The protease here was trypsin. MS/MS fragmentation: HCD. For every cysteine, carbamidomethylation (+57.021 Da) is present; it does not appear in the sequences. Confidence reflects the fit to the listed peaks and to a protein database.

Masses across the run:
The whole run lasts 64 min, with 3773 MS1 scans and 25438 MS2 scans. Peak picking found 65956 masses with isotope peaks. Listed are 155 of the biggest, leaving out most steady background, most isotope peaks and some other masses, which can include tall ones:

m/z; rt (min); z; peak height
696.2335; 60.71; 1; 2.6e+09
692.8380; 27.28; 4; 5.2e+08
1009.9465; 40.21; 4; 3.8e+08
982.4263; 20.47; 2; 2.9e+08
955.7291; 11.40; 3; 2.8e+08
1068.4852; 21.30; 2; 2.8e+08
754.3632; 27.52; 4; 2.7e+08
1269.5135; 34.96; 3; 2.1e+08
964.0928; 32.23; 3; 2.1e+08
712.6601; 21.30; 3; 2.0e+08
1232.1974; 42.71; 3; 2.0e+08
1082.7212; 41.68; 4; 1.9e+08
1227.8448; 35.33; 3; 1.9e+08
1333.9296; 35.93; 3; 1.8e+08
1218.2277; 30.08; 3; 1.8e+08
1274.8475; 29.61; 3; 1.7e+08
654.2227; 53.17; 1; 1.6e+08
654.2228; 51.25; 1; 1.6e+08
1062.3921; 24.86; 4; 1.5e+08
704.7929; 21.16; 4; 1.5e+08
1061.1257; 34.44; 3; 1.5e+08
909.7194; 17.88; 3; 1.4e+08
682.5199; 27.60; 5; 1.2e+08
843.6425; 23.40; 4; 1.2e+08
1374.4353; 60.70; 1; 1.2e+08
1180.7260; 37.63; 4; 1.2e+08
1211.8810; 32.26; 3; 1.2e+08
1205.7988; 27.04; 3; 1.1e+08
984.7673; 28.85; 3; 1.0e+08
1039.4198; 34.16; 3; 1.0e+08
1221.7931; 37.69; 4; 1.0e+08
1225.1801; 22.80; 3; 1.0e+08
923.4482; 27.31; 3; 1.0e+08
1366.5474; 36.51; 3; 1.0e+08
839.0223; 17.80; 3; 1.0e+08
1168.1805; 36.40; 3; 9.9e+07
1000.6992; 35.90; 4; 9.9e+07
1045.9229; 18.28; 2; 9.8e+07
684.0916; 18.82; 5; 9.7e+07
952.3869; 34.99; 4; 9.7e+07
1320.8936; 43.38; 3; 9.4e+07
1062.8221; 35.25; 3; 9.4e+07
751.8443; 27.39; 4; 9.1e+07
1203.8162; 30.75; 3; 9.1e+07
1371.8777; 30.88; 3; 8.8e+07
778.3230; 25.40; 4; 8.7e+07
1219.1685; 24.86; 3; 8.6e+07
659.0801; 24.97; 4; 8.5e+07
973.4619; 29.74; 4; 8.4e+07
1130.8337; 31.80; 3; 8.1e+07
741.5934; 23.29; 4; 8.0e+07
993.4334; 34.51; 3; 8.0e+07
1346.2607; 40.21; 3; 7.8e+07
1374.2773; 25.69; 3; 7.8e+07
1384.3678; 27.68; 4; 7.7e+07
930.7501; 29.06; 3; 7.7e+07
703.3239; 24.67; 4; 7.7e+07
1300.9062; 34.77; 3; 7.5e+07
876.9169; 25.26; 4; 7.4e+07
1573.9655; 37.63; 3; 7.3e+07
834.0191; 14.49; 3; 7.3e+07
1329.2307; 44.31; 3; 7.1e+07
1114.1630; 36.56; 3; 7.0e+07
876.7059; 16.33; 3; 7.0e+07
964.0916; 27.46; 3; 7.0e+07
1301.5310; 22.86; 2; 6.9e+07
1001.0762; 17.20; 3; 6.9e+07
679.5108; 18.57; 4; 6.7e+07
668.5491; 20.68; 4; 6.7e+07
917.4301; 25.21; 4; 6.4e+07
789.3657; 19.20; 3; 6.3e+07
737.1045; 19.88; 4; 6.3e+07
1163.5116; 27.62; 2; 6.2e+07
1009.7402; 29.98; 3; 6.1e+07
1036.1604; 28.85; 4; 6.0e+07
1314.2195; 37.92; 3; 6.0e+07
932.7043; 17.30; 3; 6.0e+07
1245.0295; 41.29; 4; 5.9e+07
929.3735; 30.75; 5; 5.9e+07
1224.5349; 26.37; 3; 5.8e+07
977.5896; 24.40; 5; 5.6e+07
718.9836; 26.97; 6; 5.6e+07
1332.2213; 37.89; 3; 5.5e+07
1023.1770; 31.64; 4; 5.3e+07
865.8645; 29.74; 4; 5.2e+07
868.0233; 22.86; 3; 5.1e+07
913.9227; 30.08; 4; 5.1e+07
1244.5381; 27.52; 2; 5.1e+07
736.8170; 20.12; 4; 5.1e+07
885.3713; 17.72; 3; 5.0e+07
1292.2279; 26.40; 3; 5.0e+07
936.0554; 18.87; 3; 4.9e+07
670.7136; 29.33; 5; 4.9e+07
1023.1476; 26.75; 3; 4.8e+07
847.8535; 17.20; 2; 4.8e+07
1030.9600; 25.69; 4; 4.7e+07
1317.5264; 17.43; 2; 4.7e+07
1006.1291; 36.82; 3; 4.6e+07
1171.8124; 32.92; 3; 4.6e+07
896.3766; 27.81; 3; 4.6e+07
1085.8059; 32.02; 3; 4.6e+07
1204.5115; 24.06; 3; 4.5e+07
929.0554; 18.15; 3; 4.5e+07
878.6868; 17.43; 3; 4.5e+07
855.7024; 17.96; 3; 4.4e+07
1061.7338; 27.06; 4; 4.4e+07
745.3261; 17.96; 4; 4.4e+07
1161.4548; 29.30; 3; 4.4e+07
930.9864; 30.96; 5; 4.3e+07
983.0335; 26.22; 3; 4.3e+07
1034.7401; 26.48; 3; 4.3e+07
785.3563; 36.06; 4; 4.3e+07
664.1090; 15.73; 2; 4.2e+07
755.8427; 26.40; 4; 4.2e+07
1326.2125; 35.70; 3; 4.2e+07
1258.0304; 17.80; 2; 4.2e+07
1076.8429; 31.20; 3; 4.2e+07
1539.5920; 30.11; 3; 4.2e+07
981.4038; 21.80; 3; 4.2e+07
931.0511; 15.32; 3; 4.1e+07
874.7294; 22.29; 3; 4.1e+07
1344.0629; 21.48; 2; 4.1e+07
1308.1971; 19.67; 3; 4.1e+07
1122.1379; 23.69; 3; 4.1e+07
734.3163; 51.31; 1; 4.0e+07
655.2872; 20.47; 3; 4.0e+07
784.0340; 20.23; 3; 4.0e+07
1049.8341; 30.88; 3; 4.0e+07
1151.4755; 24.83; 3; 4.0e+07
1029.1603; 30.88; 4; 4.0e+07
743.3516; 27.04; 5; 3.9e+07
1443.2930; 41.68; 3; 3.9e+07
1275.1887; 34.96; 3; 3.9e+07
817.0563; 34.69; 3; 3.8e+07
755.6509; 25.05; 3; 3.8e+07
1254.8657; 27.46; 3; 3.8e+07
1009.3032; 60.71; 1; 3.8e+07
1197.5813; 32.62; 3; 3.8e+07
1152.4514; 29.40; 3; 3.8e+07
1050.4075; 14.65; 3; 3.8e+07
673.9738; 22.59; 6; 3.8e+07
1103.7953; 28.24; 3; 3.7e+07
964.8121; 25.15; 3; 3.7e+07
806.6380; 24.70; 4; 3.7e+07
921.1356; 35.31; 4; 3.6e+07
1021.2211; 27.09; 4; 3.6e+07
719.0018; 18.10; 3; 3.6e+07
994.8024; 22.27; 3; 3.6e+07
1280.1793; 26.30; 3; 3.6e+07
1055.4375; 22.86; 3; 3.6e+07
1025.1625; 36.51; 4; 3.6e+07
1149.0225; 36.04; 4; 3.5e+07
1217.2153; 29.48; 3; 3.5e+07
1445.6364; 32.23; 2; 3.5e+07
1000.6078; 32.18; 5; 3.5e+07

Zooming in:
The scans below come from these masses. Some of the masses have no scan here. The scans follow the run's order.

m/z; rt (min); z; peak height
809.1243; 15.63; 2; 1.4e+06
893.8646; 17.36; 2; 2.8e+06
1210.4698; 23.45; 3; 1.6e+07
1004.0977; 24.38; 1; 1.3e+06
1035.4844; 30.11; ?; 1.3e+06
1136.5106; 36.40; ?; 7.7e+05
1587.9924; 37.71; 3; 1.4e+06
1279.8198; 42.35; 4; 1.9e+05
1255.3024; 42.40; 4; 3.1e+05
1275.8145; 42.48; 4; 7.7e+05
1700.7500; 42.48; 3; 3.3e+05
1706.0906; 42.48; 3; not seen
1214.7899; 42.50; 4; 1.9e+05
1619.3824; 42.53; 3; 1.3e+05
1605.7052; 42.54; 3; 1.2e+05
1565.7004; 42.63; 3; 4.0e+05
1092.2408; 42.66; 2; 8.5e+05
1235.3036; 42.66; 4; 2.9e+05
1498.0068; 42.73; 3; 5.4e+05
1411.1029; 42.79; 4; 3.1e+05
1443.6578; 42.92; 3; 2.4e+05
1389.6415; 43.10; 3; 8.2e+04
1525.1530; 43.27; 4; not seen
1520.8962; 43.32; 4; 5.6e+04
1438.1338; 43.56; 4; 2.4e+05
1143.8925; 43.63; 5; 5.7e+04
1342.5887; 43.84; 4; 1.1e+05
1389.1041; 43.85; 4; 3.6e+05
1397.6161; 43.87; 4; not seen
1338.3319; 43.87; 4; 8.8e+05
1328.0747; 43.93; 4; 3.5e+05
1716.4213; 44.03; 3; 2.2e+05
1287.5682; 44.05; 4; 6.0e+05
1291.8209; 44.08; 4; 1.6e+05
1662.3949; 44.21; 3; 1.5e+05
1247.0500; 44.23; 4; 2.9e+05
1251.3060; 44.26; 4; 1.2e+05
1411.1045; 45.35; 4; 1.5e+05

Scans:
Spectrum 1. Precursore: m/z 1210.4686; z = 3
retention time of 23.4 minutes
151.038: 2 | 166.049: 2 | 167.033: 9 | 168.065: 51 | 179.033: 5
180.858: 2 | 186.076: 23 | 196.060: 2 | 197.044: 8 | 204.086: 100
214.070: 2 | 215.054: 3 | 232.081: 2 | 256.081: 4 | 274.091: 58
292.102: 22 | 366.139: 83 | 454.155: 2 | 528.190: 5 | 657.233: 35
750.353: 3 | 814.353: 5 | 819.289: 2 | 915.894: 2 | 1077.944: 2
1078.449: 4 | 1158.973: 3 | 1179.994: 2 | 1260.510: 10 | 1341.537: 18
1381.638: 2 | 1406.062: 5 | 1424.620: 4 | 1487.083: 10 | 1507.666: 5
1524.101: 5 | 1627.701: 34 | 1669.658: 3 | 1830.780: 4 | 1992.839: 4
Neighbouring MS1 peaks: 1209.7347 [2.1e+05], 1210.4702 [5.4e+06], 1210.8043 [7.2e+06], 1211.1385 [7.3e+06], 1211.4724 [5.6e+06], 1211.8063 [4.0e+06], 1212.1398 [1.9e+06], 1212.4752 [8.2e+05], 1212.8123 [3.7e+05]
Assignment: unassigned

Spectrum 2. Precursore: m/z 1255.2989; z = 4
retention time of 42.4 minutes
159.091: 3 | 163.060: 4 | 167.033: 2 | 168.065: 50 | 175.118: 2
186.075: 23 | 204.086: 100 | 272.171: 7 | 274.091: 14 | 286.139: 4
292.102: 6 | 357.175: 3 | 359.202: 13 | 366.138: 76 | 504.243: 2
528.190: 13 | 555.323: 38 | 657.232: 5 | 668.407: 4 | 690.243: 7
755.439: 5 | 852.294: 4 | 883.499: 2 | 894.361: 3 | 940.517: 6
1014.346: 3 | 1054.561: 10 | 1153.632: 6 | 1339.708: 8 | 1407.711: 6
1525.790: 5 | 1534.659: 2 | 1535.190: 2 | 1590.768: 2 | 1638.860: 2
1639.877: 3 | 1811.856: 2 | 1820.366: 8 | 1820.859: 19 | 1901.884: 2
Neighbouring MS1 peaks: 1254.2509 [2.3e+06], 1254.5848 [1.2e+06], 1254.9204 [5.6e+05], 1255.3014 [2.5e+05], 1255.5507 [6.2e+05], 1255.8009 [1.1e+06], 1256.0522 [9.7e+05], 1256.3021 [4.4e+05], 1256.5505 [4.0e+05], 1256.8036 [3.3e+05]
Assignment: none found

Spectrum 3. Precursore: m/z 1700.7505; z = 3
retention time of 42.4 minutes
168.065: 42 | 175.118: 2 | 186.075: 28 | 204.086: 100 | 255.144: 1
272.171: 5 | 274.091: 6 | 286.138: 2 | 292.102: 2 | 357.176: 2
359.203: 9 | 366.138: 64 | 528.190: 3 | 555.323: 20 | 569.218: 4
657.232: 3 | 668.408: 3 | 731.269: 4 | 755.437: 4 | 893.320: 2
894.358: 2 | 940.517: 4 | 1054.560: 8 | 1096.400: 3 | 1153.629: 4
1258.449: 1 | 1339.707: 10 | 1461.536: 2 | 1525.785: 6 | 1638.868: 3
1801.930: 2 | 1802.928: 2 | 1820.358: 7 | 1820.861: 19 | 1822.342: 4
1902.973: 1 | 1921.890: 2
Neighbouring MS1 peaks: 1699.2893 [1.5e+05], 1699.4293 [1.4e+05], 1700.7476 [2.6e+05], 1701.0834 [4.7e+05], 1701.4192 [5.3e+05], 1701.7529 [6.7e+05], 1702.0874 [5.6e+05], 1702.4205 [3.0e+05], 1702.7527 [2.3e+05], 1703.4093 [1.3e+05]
Assignment: DAVAFTCEPEAQNTTYLWWVNGQSLPVSPR, glycosylated (about 1664 Da of glycan, composition uncertain) (0.90)
Peak identities:
168.065: 42 "oxonium HexNAc-2H2O" | 175.118: 2 "y1" | 186.075: 28 "oxonium HexNAc-H2O" | 204.086: 100 "oxonium HexNAc" | 255.144: 1 "y2-NH3"
272.171: 5 "y2" | 274.091: 6 "?" | 286.138: 2 "b3" | 292.102: 2 "?" | 357.176: 2 "b4"
359.203: 9 "y3" | 366.138: 64 "oxonium HexHexNAc" | 528.190: 3 "oxonium Hex2HexNAc" | 555.323: 20 "y5" | 569.218: 4 "?"
657.232: 3 "?" | 668.408: 3 "y6" | 731.269: 4 "?" | 755.437: 4 "y7" | 893.320: 2 "?"
894.358: 2 "b8" | 940.517: 4 "y9" | 1054.560: 8 "y10" | 1096.400: 3 "?" | 1153.629: 4 "y11"
1258.449: 1 "?" | 1339.707: 10 "y12" | 1461.536: 2 "?" | 1525.785: 6 "y13" | 1638.868: 3 "y14"
1801.930: 2 "y15" | 1802.928: 2 "y15 M+1" | 1820.358: 7 "Y1++" | 1820.861: 19 "Y1++ M+1" | 1822.342: 4 "?"
1902.973: 1 "y16" | 1921.890: 2 "Y2++"

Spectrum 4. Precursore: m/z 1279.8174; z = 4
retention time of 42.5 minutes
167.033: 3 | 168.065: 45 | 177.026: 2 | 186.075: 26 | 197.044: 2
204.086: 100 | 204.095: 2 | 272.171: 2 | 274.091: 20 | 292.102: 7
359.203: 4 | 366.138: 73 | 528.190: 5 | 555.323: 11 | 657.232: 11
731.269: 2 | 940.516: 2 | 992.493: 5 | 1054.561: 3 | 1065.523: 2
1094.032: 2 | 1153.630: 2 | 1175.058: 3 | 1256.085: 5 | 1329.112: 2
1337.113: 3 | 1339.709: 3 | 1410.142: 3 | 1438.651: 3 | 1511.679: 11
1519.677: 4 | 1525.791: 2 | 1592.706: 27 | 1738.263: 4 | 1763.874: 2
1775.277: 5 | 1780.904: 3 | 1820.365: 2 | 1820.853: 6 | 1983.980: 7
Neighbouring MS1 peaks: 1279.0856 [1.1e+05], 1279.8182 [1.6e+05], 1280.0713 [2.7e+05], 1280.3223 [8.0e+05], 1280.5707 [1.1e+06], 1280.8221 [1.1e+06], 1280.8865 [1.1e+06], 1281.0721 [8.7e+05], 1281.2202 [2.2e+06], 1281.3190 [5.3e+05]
Assignment: not identified

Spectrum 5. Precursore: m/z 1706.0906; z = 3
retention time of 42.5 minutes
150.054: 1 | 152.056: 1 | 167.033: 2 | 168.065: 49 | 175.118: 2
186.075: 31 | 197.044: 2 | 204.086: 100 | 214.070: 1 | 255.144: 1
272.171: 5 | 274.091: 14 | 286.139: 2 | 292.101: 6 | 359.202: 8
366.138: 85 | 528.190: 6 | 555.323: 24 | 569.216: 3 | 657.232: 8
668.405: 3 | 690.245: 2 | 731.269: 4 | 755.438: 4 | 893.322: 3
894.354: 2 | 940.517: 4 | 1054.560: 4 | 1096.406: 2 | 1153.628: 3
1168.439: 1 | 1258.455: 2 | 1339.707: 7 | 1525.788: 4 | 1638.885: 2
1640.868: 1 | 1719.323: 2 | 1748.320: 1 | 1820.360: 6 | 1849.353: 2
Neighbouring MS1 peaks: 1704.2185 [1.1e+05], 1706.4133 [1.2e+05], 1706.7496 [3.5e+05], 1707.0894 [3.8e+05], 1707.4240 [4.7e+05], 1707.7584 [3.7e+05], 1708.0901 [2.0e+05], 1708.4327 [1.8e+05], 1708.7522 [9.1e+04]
Assignment: no confident match

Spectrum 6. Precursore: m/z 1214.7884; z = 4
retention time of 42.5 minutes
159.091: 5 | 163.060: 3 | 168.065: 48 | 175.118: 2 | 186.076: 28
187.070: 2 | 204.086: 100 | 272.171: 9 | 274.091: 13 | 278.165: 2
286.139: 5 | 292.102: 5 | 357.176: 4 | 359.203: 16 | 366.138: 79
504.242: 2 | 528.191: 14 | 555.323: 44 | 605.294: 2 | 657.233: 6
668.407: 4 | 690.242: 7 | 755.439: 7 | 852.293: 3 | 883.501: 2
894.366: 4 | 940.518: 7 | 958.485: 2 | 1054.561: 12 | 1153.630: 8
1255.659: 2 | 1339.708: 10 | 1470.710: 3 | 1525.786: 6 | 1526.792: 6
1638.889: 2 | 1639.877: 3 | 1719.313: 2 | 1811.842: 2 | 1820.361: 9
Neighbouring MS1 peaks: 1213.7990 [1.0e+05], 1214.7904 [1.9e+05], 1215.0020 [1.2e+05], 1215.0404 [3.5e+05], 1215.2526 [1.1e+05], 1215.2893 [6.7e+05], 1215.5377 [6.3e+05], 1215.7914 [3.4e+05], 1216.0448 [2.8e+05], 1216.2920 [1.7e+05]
Assignment: unassigned

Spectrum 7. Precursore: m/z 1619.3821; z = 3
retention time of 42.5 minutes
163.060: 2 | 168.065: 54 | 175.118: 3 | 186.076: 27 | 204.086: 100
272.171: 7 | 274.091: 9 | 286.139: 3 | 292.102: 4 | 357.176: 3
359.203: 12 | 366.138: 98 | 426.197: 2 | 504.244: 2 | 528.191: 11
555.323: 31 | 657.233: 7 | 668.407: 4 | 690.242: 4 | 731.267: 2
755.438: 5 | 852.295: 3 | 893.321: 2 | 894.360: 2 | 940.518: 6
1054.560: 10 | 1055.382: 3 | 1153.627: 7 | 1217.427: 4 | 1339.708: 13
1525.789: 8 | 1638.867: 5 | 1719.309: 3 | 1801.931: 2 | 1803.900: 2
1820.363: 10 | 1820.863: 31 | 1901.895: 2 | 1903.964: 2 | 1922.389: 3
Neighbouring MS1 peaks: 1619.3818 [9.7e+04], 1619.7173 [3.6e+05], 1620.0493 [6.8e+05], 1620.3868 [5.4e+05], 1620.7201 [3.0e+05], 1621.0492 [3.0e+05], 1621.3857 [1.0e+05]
Assignment: unidentified

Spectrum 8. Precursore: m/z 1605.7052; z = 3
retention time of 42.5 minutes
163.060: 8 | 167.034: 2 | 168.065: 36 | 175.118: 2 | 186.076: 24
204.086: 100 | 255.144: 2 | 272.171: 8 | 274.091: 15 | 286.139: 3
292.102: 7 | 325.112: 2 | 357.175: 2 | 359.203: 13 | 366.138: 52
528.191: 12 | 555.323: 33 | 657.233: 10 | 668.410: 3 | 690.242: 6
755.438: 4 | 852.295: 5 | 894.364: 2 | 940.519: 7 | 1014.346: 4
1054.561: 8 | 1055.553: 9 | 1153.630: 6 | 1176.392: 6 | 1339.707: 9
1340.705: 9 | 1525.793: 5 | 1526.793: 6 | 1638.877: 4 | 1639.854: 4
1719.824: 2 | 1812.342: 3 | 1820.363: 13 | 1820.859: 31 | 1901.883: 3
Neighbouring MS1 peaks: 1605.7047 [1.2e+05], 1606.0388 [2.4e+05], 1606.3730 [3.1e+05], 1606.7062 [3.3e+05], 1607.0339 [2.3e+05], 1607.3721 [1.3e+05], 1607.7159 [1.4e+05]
Assignment: no reliable match

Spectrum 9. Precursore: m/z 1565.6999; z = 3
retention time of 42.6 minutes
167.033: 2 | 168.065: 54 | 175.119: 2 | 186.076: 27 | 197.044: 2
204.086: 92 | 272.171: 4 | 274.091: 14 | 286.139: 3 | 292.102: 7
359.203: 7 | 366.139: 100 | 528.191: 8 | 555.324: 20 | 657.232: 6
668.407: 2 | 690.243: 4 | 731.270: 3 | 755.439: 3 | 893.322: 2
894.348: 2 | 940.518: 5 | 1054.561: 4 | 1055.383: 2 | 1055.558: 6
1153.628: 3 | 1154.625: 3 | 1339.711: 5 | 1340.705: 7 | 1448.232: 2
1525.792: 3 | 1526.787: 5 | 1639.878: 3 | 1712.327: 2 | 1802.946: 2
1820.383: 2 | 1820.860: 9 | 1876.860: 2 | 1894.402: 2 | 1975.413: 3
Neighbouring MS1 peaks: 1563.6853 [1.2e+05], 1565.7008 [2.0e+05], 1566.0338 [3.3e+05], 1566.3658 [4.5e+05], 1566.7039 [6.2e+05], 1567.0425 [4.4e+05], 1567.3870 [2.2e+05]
Assignment: no peptide assigned

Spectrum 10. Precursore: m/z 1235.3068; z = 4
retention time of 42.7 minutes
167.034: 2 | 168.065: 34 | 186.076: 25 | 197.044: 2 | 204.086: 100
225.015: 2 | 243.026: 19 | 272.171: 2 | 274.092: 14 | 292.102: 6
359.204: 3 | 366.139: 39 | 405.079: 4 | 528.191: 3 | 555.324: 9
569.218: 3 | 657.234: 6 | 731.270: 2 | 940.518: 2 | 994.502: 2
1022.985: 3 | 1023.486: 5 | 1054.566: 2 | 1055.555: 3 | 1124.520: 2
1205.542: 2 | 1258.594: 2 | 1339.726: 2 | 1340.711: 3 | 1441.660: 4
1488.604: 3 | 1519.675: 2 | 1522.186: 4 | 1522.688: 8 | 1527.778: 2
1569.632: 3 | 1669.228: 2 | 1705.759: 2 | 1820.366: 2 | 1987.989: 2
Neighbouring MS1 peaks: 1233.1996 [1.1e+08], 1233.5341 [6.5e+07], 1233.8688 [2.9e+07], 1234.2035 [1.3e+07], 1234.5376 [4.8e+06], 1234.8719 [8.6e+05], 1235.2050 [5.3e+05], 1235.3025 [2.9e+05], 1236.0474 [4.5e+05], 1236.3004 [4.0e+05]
Assignment: no confident match

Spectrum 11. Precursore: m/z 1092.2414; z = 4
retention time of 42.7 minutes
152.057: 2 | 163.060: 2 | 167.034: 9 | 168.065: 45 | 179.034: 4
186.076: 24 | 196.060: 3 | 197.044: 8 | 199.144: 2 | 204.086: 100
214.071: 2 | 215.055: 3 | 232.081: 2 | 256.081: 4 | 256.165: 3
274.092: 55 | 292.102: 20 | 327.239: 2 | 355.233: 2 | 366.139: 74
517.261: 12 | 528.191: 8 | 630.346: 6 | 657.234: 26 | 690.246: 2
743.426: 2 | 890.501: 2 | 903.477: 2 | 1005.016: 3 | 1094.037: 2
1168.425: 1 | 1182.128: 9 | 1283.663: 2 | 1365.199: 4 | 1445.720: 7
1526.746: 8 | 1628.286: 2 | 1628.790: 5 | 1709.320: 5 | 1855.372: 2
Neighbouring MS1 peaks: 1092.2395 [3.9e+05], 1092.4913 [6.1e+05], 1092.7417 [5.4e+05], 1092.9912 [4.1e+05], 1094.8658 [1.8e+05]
Assignment: VVGVPYQGN[+2204.7724]ATALFILPSEGK via the M+1 peak (0.90)
Peak identities:
152.057: 2 "?" | 163.060: 2 "?" | 167.034: 9 "?" | 168.065: 45 "oxonium HexNAc-2H2O" | 179.034: 4 "?"
186.076: 24 "oxonium HexNAc-H2O" | 196.060: 3 "?" | 197.044: 8 "?" | 199.144: 2 "b2" | 204.086: 100 "oxonium HexNAc"
214.071: 2 "?" | 215.055: 3 "?" | 232.081: 2 "?" | 256.081: 4 "?" | 256.165: 3 "b3"
274.092: 55 "oxonium NeuAc-H2O" | 292.102: 20 "oxonium NeuAc" | 327.239: 2 "a4" | 355.233: 2 "b4" | 366.139: 74 "oxonium HexHexNAc"
517.261: 12 "y5" | 528.191: 8 "oxonium Hex2HexNAc" | 630.346: 6 "y6" | 657.234: 26 "oxonium HexHexNAcNeuAc" | 690.246: 2 "?"
743.426: 2 "y7" | 890.501: 2 "y8" | 903.477: 2 "y17++" | 1005.016: 3 "?" | 1094.037: 2 "?"
1168.425: 1 "?" | 1182.128: 9 "Y1++" | 1283.663: 2 "Y2++" | 1365.199: 4 "?" | 1445.720: 7 "Y4++"
1526.746: 8 "Y5++" | 1628.286: 2 "?" | 1628.790: 5 "?" | 1709.320: 5 "?" | 1855.372: 2 "?"

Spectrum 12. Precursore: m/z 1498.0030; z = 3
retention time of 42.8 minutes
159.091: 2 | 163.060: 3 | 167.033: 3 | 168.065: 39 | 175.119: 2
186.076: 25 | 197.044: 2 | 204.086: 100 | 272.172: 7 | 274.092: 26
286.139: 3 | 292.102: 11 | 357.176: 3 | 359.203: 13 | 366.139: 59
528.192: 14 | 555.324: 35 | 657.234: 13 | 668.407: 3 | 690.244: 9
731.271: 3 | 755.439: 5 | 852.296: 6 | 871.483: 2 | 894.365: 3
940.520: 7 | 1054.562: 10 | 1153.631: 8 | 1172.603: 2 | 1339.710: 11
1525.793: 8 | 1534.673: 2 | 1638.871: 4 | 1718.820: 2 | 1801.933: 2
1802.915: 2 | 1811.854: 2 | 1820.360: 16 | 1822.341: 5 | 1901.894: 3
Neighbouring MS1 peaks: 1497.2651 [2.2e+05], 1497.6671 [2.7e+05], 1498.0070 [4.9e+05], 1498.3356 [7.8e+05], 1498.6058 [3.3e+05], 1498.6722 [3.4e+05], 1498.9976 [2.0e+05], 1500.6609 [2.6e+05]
Assignment: DAVAFTCEPEAQNTTYLWWVNGQSLPVSPR plus an N-glycan near 1054 Da; its composition is open, taking the precursor as the M+1 isotope peak (0.90)
Peak identities:
159.091: 2 "W immonium" | 163.060: 3 "?" | 167.033: 3 "?" | 168.065: 39 "oxonium HexNAc-2H2O" | 175.119: 2 "y1"
186.076: 25 "oxonium HexNAc-H2O" | 197.044: 2 "?" | 204.086: 100 "oxonium HexNAc" | 272.172: 7 "y2" | 274.092: 26 "?"
286.139: 3 "b3" | 292.102: 11 "?" | 357.176: 3 "b4" | 359.203: 13 "y3" | 366.139: 59 "oxonium HexHexNAc"
528.192: 14 "oxonium Hex2HexNAc" | 555.324: 35 "y5" | 657.234: 13 "?" | 668.407: 3 "y6" | 690.244: 9 "?"
731.271: 3 "?" | 755.439: 5 "y7" | 852.296: 6 "?" | 871.483: 2 "?" | 894.365: 3 "b8"
940.520: 7 "y9" | 1054.562: 10 "y10" | 1153.631: 8 "y11" | 1172.603: 2 "?" | 1339.710: 11 "y12"
1525.793: 8 "y13" | 1534.673: 2 "?" | 1638.871: 4 "y14" | 1718.820: 2 "Y0++" | 1801.933: 2 "y15"
1802.915: 2 "?" | 1811.854: 2 "?" | 1820.360: 16 "Y1++" | 1822.341: 5 "?" | 1901.894: 3 "?"

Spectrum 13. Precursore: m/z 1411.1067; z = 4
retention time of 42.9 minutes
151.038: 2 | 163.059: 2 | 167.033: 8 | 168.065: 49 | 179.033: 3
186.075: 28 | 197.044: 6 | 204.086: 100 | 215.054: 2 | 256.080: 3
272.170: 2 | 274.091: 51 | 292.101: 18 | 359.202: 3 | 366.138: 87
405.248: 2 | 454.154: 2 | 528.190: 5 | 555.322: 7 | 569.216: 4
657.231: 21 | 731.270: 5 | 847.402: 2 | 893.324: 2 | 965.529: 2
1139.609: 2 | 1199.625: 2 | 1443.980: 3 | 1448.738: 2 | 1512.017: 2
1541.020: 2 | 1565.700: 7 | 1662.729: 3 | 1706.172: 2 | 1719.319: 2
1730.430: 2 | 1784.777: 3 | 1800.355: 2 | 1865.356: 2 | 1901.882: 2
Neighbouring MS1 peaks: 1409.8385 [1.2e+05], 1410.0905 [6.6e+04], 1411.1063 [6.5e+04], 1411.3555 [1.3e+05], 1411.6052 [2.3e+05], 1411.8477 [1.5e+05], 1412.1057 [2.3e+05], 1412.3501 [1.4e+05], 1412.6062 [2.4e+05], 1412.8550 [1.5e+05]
Assignment: not identified

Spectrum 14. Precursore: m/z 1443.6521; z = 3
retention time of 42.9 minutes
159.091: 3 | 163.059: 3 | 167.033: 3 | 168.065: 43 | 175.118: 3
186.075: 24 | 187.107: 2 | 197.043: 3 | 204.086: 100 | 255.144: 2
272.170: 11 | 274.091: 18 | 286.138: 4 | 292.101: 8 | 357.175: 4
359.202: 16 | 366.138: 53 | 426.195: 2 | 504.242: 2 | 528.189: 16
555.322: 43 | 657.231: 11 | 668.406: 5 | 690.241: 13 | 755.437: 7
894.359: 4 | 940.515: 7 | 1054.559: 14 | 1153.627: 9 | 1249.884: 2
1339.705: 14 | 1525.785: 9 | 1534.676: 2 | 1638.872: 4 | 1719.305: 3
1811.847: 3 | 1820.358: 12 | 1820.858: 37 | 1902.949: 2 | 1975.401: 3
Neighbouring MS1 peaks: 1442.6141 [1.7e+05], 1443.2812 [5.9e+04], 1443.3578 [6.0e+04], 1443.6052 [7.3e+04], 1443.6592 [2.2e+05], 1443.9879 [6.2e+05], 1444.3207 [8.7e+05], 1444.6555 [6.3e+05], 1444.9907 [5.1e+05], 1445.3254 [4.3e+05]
Assignment: unassigned

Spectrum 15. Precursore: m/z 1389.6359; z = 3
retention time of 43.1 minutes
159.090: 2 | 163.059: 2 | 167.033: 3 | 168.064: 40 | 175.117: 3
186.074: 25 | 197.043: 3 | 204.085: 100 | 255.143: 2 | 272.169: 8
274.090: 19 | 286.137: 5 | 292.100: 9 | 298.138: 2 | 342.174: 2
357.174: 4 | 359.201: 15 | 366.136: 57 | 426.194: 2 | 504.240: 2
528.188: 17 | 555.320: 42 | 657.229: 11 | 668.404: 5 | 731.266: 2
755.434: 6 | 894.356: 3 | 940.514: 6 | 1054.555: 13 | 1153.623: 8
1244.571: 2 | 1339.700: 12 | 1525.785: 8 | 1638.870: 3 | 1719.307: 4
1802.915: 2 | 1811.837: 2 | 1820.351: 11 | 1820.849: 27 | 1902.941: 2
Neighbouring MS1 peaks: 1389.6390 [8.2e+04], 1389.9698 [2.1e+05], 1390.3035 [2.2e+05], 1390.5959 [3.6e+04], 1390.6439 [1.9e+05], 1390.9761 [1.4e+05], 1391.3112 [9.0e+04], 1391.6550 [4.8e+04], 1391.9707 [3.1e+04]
Assignment: unidentified

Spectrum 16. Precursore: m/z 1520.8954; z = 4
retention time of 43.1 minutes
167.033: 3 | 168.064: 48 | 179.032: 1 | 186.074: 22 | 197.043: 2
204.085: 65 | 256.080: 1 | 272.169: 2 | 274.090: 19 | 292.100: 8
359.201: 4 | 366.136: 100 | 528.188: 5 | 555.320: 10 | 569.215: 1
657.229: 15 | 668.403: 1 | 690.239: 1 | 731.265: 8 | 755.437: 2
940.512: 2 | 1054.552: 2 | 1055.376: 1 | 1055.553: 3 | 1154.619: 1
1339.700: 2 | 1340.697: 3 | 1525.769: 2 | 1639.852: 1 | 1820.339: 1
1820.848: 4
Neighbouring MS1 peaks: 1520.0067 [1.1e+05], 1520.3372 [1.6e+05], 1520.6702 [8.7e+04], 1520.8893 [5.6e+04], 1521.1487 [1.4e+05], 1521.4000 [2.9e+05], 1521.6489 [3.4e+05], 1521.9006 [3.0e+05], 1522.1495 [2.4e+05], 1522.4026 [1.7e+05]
Assignment: none found

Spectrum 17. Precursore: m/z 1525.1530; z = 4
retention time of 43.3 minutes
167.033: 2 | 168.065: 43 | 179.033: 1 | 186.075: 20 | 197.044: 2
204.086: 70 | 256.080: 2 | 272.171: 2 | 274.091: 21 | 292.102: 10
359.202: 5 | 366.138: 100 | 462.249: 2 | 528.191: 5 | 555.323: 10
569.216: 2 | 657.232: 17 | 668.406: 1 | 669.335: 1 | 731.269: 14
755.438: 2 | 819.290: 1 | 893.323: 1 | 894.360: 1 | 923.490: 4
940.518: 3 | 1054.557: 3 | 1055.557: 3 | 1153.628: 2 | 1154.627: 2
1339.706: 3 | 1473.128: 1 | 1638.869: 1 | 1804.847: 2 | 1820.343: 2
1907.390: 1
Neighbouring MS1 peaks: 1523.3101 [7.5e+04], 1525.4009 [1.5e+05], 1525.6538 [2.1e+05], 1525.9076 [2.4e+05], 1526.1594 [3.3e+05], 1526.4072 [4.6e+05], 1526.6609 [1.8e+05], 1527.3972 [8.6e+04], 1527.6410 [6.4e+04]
Assignment: not identified

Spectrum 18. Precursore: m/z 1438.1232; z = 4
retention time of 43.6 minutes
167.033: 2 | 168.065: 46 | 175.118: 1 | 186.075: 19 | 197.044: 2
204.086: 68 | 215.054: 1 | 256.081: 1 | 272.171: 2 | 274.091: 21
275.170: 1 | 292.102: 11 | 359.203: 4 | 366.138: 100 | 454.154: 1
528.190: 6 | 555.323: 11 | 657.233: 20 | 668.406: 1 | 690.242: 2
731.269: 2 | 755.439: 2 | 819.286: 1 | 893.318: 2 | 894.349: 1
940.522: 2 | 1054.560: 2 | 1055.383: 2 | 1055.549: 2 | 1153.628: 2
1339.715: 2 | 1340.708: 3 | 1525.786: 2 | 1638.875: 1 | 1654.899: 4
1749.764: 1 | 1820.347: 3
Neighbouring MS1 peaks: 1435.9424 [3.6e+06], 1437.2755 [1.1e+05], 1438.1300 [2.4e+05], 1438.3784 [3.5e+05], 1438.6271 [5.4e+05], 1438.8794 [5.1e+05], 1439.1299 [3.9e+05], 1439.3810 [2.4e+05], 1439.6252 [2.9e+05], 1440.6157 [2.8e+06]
Assignment: no peptide assigned

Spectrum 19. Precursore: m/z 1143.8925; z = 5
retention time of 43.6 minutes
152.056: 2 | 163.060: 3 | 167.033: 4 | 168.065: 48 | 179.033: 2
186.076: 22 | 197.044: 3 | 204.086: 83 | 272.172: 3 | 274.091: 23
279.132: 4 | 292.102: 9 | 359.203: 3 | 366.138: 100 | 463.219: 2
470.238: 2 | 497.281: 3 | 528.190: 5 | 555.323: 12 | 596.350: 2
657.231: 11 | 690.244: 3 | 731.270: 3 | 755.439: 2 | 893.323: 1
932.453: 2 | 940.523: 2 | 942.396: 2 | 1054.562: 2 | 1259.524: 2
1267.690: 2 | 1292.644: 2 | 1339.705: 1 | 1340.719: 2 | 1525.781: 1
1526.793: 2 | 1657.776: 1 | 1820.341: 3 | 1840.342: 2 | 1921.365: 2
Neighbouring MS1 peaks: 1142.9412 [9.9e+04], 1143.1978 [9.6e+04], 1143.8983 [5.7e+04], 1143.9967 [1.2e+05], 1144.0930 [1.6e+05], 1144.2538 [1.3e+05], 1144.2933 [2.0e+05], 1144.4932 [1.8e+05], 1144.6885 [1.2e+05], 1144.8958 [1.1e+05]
Assignment: unknown

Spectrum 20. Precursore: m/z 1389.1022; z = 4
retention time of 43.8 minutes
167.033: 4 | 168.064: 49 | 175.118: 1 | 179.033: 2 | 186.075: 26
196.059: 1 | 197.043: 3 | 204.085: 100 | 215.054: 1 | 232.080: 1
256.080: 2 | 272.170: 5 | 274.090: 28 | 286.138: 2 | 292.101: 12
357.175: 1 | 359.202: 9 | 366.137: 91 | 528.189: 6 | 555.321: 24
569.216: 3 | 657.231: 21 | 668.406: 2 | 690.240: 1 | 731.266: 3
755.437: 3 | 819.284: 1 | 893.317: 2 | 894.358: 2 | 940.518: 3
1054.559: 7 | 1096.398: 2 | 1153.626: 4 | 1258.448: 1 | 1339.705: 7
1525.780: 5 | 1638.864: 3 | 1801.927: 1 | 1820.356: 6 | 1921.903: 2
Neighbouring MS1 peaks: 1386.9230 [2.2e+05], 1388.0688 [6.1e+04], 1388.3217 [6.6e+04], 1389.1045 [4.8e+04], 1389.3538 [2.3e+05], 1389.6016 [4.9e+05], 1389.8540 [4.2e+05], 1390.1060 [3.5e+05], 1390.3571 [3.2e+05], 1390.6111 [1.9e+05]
Assignment: no confident match

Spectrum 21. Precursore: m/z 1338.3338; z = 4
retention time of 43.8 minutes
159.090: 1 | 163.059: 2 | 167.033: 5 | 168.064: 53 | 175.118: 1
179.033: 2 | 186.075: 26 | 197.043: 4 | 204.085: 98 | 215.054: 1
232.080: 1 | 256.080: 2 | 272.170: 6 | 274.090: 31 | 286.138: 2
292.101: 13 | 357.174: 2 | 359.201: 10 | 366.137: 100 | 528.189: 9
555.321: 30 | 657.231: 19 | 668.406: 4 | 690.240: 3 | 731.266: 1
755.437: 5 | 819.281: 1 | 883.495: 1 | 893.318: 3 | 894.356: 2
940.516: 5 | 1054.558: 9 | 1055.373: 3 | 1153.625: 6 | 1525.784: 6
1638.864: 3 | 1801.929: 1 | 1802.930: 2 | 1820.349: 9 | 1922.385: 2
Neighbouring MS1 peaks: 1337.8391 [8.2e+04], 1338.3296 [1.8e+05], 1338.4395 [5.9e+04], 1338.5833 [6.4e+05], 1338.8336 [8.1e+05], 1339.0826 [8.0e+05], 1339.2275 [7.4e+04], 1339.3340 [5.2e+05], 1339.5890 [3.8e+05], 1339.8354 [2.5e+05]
Assignment: unidentified

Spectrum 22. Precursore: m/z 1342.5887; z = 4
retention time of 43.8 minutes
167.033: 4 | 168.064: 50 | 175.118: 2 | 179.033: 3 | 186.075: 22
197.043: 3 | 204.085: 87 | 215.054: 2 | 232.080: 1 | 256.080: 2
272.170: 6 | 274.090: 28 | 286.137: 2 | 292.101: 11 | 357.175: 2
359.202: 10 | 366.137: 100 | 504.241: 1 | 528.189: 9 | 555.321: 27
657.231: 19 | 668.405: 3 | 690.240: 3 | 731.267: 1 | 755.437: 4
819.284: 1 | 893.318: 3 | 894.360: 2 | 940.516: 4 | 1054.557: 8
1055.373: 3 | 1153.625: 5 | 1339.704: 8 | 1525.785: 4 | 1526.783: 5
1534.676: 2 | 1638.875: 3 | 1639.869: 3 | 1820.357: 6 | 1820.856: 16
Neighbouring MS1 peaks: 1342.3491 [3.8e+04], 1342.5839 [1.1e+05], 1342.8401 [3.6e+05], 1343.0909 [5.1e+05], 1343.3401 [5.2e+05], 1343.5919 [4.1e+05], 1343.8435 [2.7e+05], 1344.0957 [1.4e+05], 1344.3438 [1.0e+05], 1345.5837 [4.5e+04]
Assignment: unassigned

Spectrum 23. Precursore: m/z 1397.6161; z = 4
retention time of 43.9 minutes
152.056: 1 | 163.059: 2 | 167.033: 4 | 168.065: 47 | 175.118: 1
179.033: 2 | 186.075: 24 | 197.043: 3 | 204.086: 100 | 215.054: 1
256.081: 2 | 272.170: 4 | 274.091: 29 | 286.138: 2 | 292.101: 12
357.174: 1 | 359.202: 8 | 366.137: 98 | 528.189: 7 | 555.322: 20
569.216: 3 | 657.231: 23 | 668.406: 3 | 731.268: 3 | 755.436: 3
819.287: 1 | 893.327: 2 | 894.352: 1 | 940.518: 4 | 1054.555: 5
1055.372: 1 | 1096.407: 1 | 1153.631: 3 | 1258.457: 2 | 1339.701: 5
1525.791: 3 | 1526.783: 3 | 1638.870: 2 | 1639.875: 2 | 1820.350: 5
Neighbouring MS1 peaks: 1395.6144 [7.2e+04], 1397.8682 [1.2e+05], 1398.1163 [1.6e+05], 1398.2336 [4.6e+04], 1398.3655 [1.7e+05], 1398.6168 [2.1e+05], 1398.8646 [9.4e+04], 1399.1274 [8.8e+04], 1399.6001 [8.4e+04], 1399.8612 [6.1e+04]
Assignment: unassigned

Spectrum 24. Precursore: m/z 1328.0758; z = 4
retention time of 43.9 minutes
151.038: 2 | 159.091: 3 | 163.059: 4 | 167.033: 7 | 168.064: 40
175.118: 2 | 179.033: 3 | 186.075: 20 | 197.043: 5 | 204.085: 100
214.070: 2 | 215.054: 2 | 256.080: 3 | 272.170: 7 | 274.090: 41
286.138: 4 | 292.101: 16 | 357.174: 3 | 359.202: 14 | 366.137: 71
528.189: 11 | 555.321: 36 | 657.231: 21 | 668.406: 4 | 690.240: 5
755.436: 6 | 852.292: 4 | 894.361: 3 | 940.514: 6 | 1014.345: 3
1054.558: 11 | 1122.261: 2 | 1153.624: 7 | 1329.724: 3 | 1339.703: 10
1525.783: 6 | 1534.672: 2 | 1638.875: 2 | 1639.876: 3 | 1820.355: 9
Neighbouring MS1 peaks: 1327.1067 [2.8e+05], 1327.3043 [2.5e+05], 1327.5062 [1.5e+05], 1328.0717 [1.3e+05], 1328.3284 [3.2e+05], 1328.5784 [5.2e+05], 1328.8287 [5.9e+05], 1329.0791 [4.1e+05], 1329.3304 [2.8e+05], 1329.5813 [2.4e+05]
Assignment: unassigned

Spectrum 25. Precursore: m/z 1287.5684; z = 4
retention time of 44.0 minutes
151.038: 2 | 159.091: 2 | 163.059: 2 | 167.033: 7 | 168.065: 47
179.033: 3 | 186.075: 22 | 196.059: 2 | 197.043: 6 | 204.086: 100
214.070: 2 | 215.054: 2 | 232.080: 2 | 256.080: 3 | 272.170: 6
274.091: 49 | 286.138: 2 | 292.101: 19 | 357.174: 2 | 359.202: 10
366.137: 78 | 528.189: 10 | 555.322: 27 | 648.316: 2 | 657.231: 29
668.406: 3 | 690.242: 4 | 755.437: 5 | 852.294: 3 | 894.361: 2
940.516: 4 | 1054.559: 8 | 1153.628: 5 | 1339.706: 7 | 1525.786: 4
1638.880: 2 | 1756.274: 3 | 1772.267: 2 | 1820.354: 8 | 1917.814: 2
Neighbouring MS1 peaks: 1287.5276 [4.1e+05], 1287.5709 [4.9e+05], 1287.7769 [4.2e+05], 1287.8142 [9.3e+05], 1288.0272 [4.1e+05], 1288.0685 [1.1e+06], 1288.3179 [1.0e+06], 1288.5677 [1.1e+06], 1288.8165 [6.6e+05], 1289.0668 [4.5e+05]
Assignment: unidentified

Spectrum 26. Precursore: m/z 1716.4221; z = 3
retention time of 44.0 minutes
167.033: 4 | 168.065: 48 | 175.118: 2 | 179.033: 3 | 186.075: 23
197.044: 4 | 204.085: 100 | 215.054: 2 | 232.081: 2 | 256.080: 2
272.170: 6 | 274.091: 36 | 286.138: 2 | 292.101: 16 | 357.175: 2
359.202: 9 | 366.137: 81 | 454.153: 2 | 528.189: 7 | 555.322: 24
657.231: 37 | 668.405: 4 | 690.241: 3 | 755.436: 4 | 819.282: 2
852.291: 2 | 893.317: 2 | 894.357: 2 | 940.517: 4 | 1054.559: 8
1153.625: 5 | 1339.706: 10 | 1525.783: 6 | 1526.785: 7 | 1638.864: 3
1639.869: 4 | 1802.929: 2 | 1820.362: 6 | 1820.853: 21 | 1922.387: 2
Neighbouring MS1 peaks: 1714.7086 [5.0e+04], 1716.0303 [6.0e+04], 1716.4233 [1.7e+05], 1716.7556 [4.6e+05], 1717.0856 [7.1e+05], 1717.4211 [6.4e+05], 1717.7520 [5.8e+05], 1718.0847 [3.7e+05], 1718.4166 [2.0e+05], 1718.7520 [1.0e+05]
Assignment: unidentified

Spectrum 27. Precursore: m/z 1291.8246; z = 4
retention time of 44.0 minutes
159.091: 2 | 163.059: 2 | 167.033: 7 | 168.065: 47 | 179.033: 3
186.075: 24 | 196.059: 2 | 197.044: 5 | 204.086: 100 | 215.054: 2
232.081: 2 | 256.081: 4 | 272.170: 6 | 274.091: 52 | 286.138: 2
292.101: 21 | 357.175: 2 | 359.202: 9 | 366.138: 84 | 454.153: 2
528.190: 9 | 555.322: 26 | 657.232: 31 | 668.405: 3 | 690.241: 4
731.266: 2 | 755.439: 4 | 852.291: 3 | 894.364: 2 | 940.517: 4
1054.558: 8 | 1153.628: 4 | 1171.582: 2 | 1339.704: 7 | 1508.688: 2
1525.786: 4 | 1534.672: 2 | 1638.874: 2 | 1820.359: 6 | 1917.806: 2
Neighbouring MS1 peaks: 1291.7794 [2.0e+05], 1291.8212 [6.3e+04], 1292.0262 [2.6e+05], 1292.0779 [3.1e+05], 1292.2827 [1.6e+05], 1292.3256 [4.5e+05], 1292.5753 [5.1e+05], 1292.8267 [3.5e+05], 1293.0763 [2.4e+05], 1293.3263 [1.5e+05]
Assignment: unidentified

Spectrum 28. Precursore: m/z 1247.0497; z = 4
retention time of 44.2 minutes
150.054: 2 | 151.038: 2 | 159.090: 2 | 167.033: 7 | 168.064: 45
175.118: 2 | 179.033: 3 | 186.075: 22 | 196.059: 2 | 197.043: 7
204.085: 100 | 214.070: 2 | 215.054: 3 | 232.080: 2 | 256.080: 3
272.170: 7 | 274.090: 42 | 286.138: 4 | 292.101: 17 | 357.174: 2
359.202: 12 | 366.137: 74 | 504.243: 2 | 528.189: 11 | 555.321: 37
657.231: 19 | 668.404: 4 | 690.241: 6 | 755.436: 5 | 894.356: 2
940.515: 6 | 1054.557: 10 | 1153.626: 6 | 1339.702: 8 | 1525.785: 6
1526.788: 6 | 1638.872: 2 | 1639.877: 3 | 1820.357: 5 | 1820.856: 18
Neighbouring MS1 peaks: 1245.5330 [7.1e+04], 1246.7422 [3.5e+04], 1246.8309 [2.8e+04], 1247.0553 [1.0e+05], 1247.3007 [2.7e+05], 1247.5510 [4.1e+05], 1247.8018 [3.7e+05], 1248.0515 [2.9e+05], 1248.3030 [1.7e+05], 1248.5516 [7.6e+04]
Assignment: unknown

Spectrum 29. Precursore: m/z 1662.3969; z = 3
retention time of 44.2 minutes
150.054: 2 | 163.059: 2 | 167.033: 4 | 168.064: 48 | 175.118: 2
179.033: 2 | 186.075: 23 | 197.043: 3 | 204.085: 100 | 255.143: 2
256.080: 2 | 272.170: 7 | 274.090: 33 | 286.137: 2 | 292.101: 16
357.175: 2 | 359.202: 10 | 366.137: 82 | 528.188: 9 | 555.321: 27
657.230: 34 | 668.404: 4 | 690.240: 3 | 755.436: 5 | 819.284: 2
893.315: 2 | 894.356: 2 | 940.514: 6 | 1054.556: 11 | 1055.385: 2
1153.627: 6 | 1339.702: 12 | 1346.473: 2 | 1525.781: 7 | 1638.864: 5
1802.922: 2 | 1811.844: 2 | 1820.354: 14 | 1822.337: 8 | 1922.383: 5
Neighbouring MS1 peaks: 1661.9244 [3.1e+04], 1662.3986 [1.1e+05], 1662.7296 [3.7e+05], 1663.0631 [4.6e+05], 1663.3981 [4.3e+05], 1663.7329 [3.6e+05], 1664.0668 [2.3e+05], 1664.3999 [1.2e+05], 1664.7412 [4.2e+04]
Assignment: not identified

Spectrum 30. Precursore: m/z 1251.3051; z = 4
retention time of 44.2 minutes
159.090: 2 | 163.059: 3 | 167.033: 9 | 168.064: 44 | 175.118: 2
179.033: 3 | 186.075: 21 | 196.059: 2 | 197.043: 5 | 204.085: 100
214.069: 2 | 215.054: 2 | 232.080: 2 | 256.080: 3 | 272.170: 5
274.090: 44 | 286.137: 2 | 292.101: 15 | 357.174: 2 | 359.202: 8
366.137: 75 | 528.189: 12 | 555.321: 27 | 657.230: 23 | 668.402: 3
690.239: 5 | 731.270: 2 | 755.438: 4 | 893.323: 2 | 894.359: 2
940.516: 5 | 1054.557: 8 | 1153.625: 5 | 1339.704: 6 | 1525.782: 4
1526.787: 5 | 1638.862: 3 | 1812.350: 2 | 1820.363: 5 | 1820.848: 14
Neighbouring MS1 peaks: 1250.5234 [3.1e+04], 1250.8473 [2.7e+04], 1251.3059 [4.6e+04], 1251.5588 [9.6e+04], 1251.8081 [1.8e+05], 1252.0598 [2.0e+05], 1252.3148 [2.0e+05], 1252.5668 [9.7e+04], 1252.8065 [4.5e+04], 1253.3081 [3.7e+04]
Assignment: not identified

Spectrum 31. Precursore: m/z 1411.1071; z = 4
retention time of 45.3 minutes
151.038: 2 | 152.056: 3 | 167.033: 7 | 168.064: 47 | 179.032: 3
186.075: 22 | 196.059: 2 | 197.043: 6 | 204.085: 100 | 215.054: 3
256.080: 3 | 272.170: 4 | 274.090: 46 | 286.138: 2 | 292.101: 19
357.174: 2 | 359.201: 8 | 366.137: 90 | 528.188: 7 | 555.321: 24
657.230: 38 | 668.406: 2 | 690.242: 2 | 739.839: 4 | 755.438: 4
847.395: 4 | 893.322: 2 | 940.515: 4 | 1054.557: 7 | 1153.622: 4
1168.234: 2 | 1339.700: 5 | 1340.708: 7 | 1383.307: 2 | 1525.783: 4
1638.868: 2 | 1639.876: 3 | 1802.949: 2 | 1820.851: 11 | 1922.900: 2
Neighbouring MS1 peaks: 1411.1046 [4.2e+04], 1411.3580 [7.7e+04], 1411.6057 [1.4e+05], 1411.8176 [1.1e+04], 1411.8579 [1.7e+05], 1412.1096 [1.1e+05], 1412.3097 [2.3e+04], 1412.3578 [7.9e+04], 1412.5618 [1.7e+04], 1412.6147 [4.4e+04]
Assignment: none found

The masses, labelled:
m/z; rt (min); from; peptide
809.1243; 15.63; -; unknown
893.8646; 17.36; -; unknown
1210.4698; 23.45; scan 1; unknown
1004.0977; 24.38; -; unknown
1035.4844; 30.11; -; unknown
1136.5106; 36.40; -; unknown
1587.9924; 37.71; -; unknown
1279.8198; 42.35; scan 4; unknown
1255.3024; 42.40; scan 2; unknown
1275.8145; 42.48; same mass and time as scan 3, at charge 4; DAVAFTCEPEAQNTTYLWWVNGQSLPVSPR carrying about 1664 Da of N-glycan of unsettled composition
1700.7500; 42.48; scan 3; DAVAFTCEPEAQNTTYLWWVNGQSLPVSPR, glycosylated (about 1664 Da of glycan, composition uncertain)
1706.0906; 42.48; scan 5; unknown
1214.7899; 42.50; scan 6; unknown
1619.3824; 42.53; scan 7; unknown
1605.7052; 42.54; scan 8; unknown
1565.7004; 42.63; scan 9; unknown
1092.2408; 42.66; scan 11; VVGVPYQGN[+2204.7724]ATALFILPSEGK via the M+1 peak
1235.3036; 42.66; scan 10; unknown
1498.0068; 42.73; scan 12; DAVAFTCEPEAQNTTYLWWVNGQSLPVSPR, glycosylated (about 1054 Da of glycan, composition uncertain), taking the precursor as the M+1 isotope peak
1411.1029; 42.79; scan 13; unknown
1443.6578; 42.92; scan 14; unknown
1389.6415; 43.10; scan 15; unknown
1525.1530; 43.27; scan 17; unknown
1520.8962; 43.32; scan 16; unknown
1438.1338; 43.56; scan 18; unknown
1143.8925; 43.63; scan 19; unknown
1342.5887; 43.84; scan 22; unknown
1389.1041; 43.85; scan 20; unknown
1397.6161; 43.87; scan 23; unknown
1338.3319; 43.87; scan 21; unknown
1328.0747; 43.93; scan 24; unknown
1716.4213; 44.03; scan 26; unknown
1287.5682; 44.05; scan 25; unknown
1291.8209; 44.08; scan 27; unknown
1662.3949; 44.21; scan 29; unknown
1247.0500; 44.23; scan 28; unknown
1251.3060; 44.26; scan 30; unknown
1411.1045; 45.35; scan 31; unknown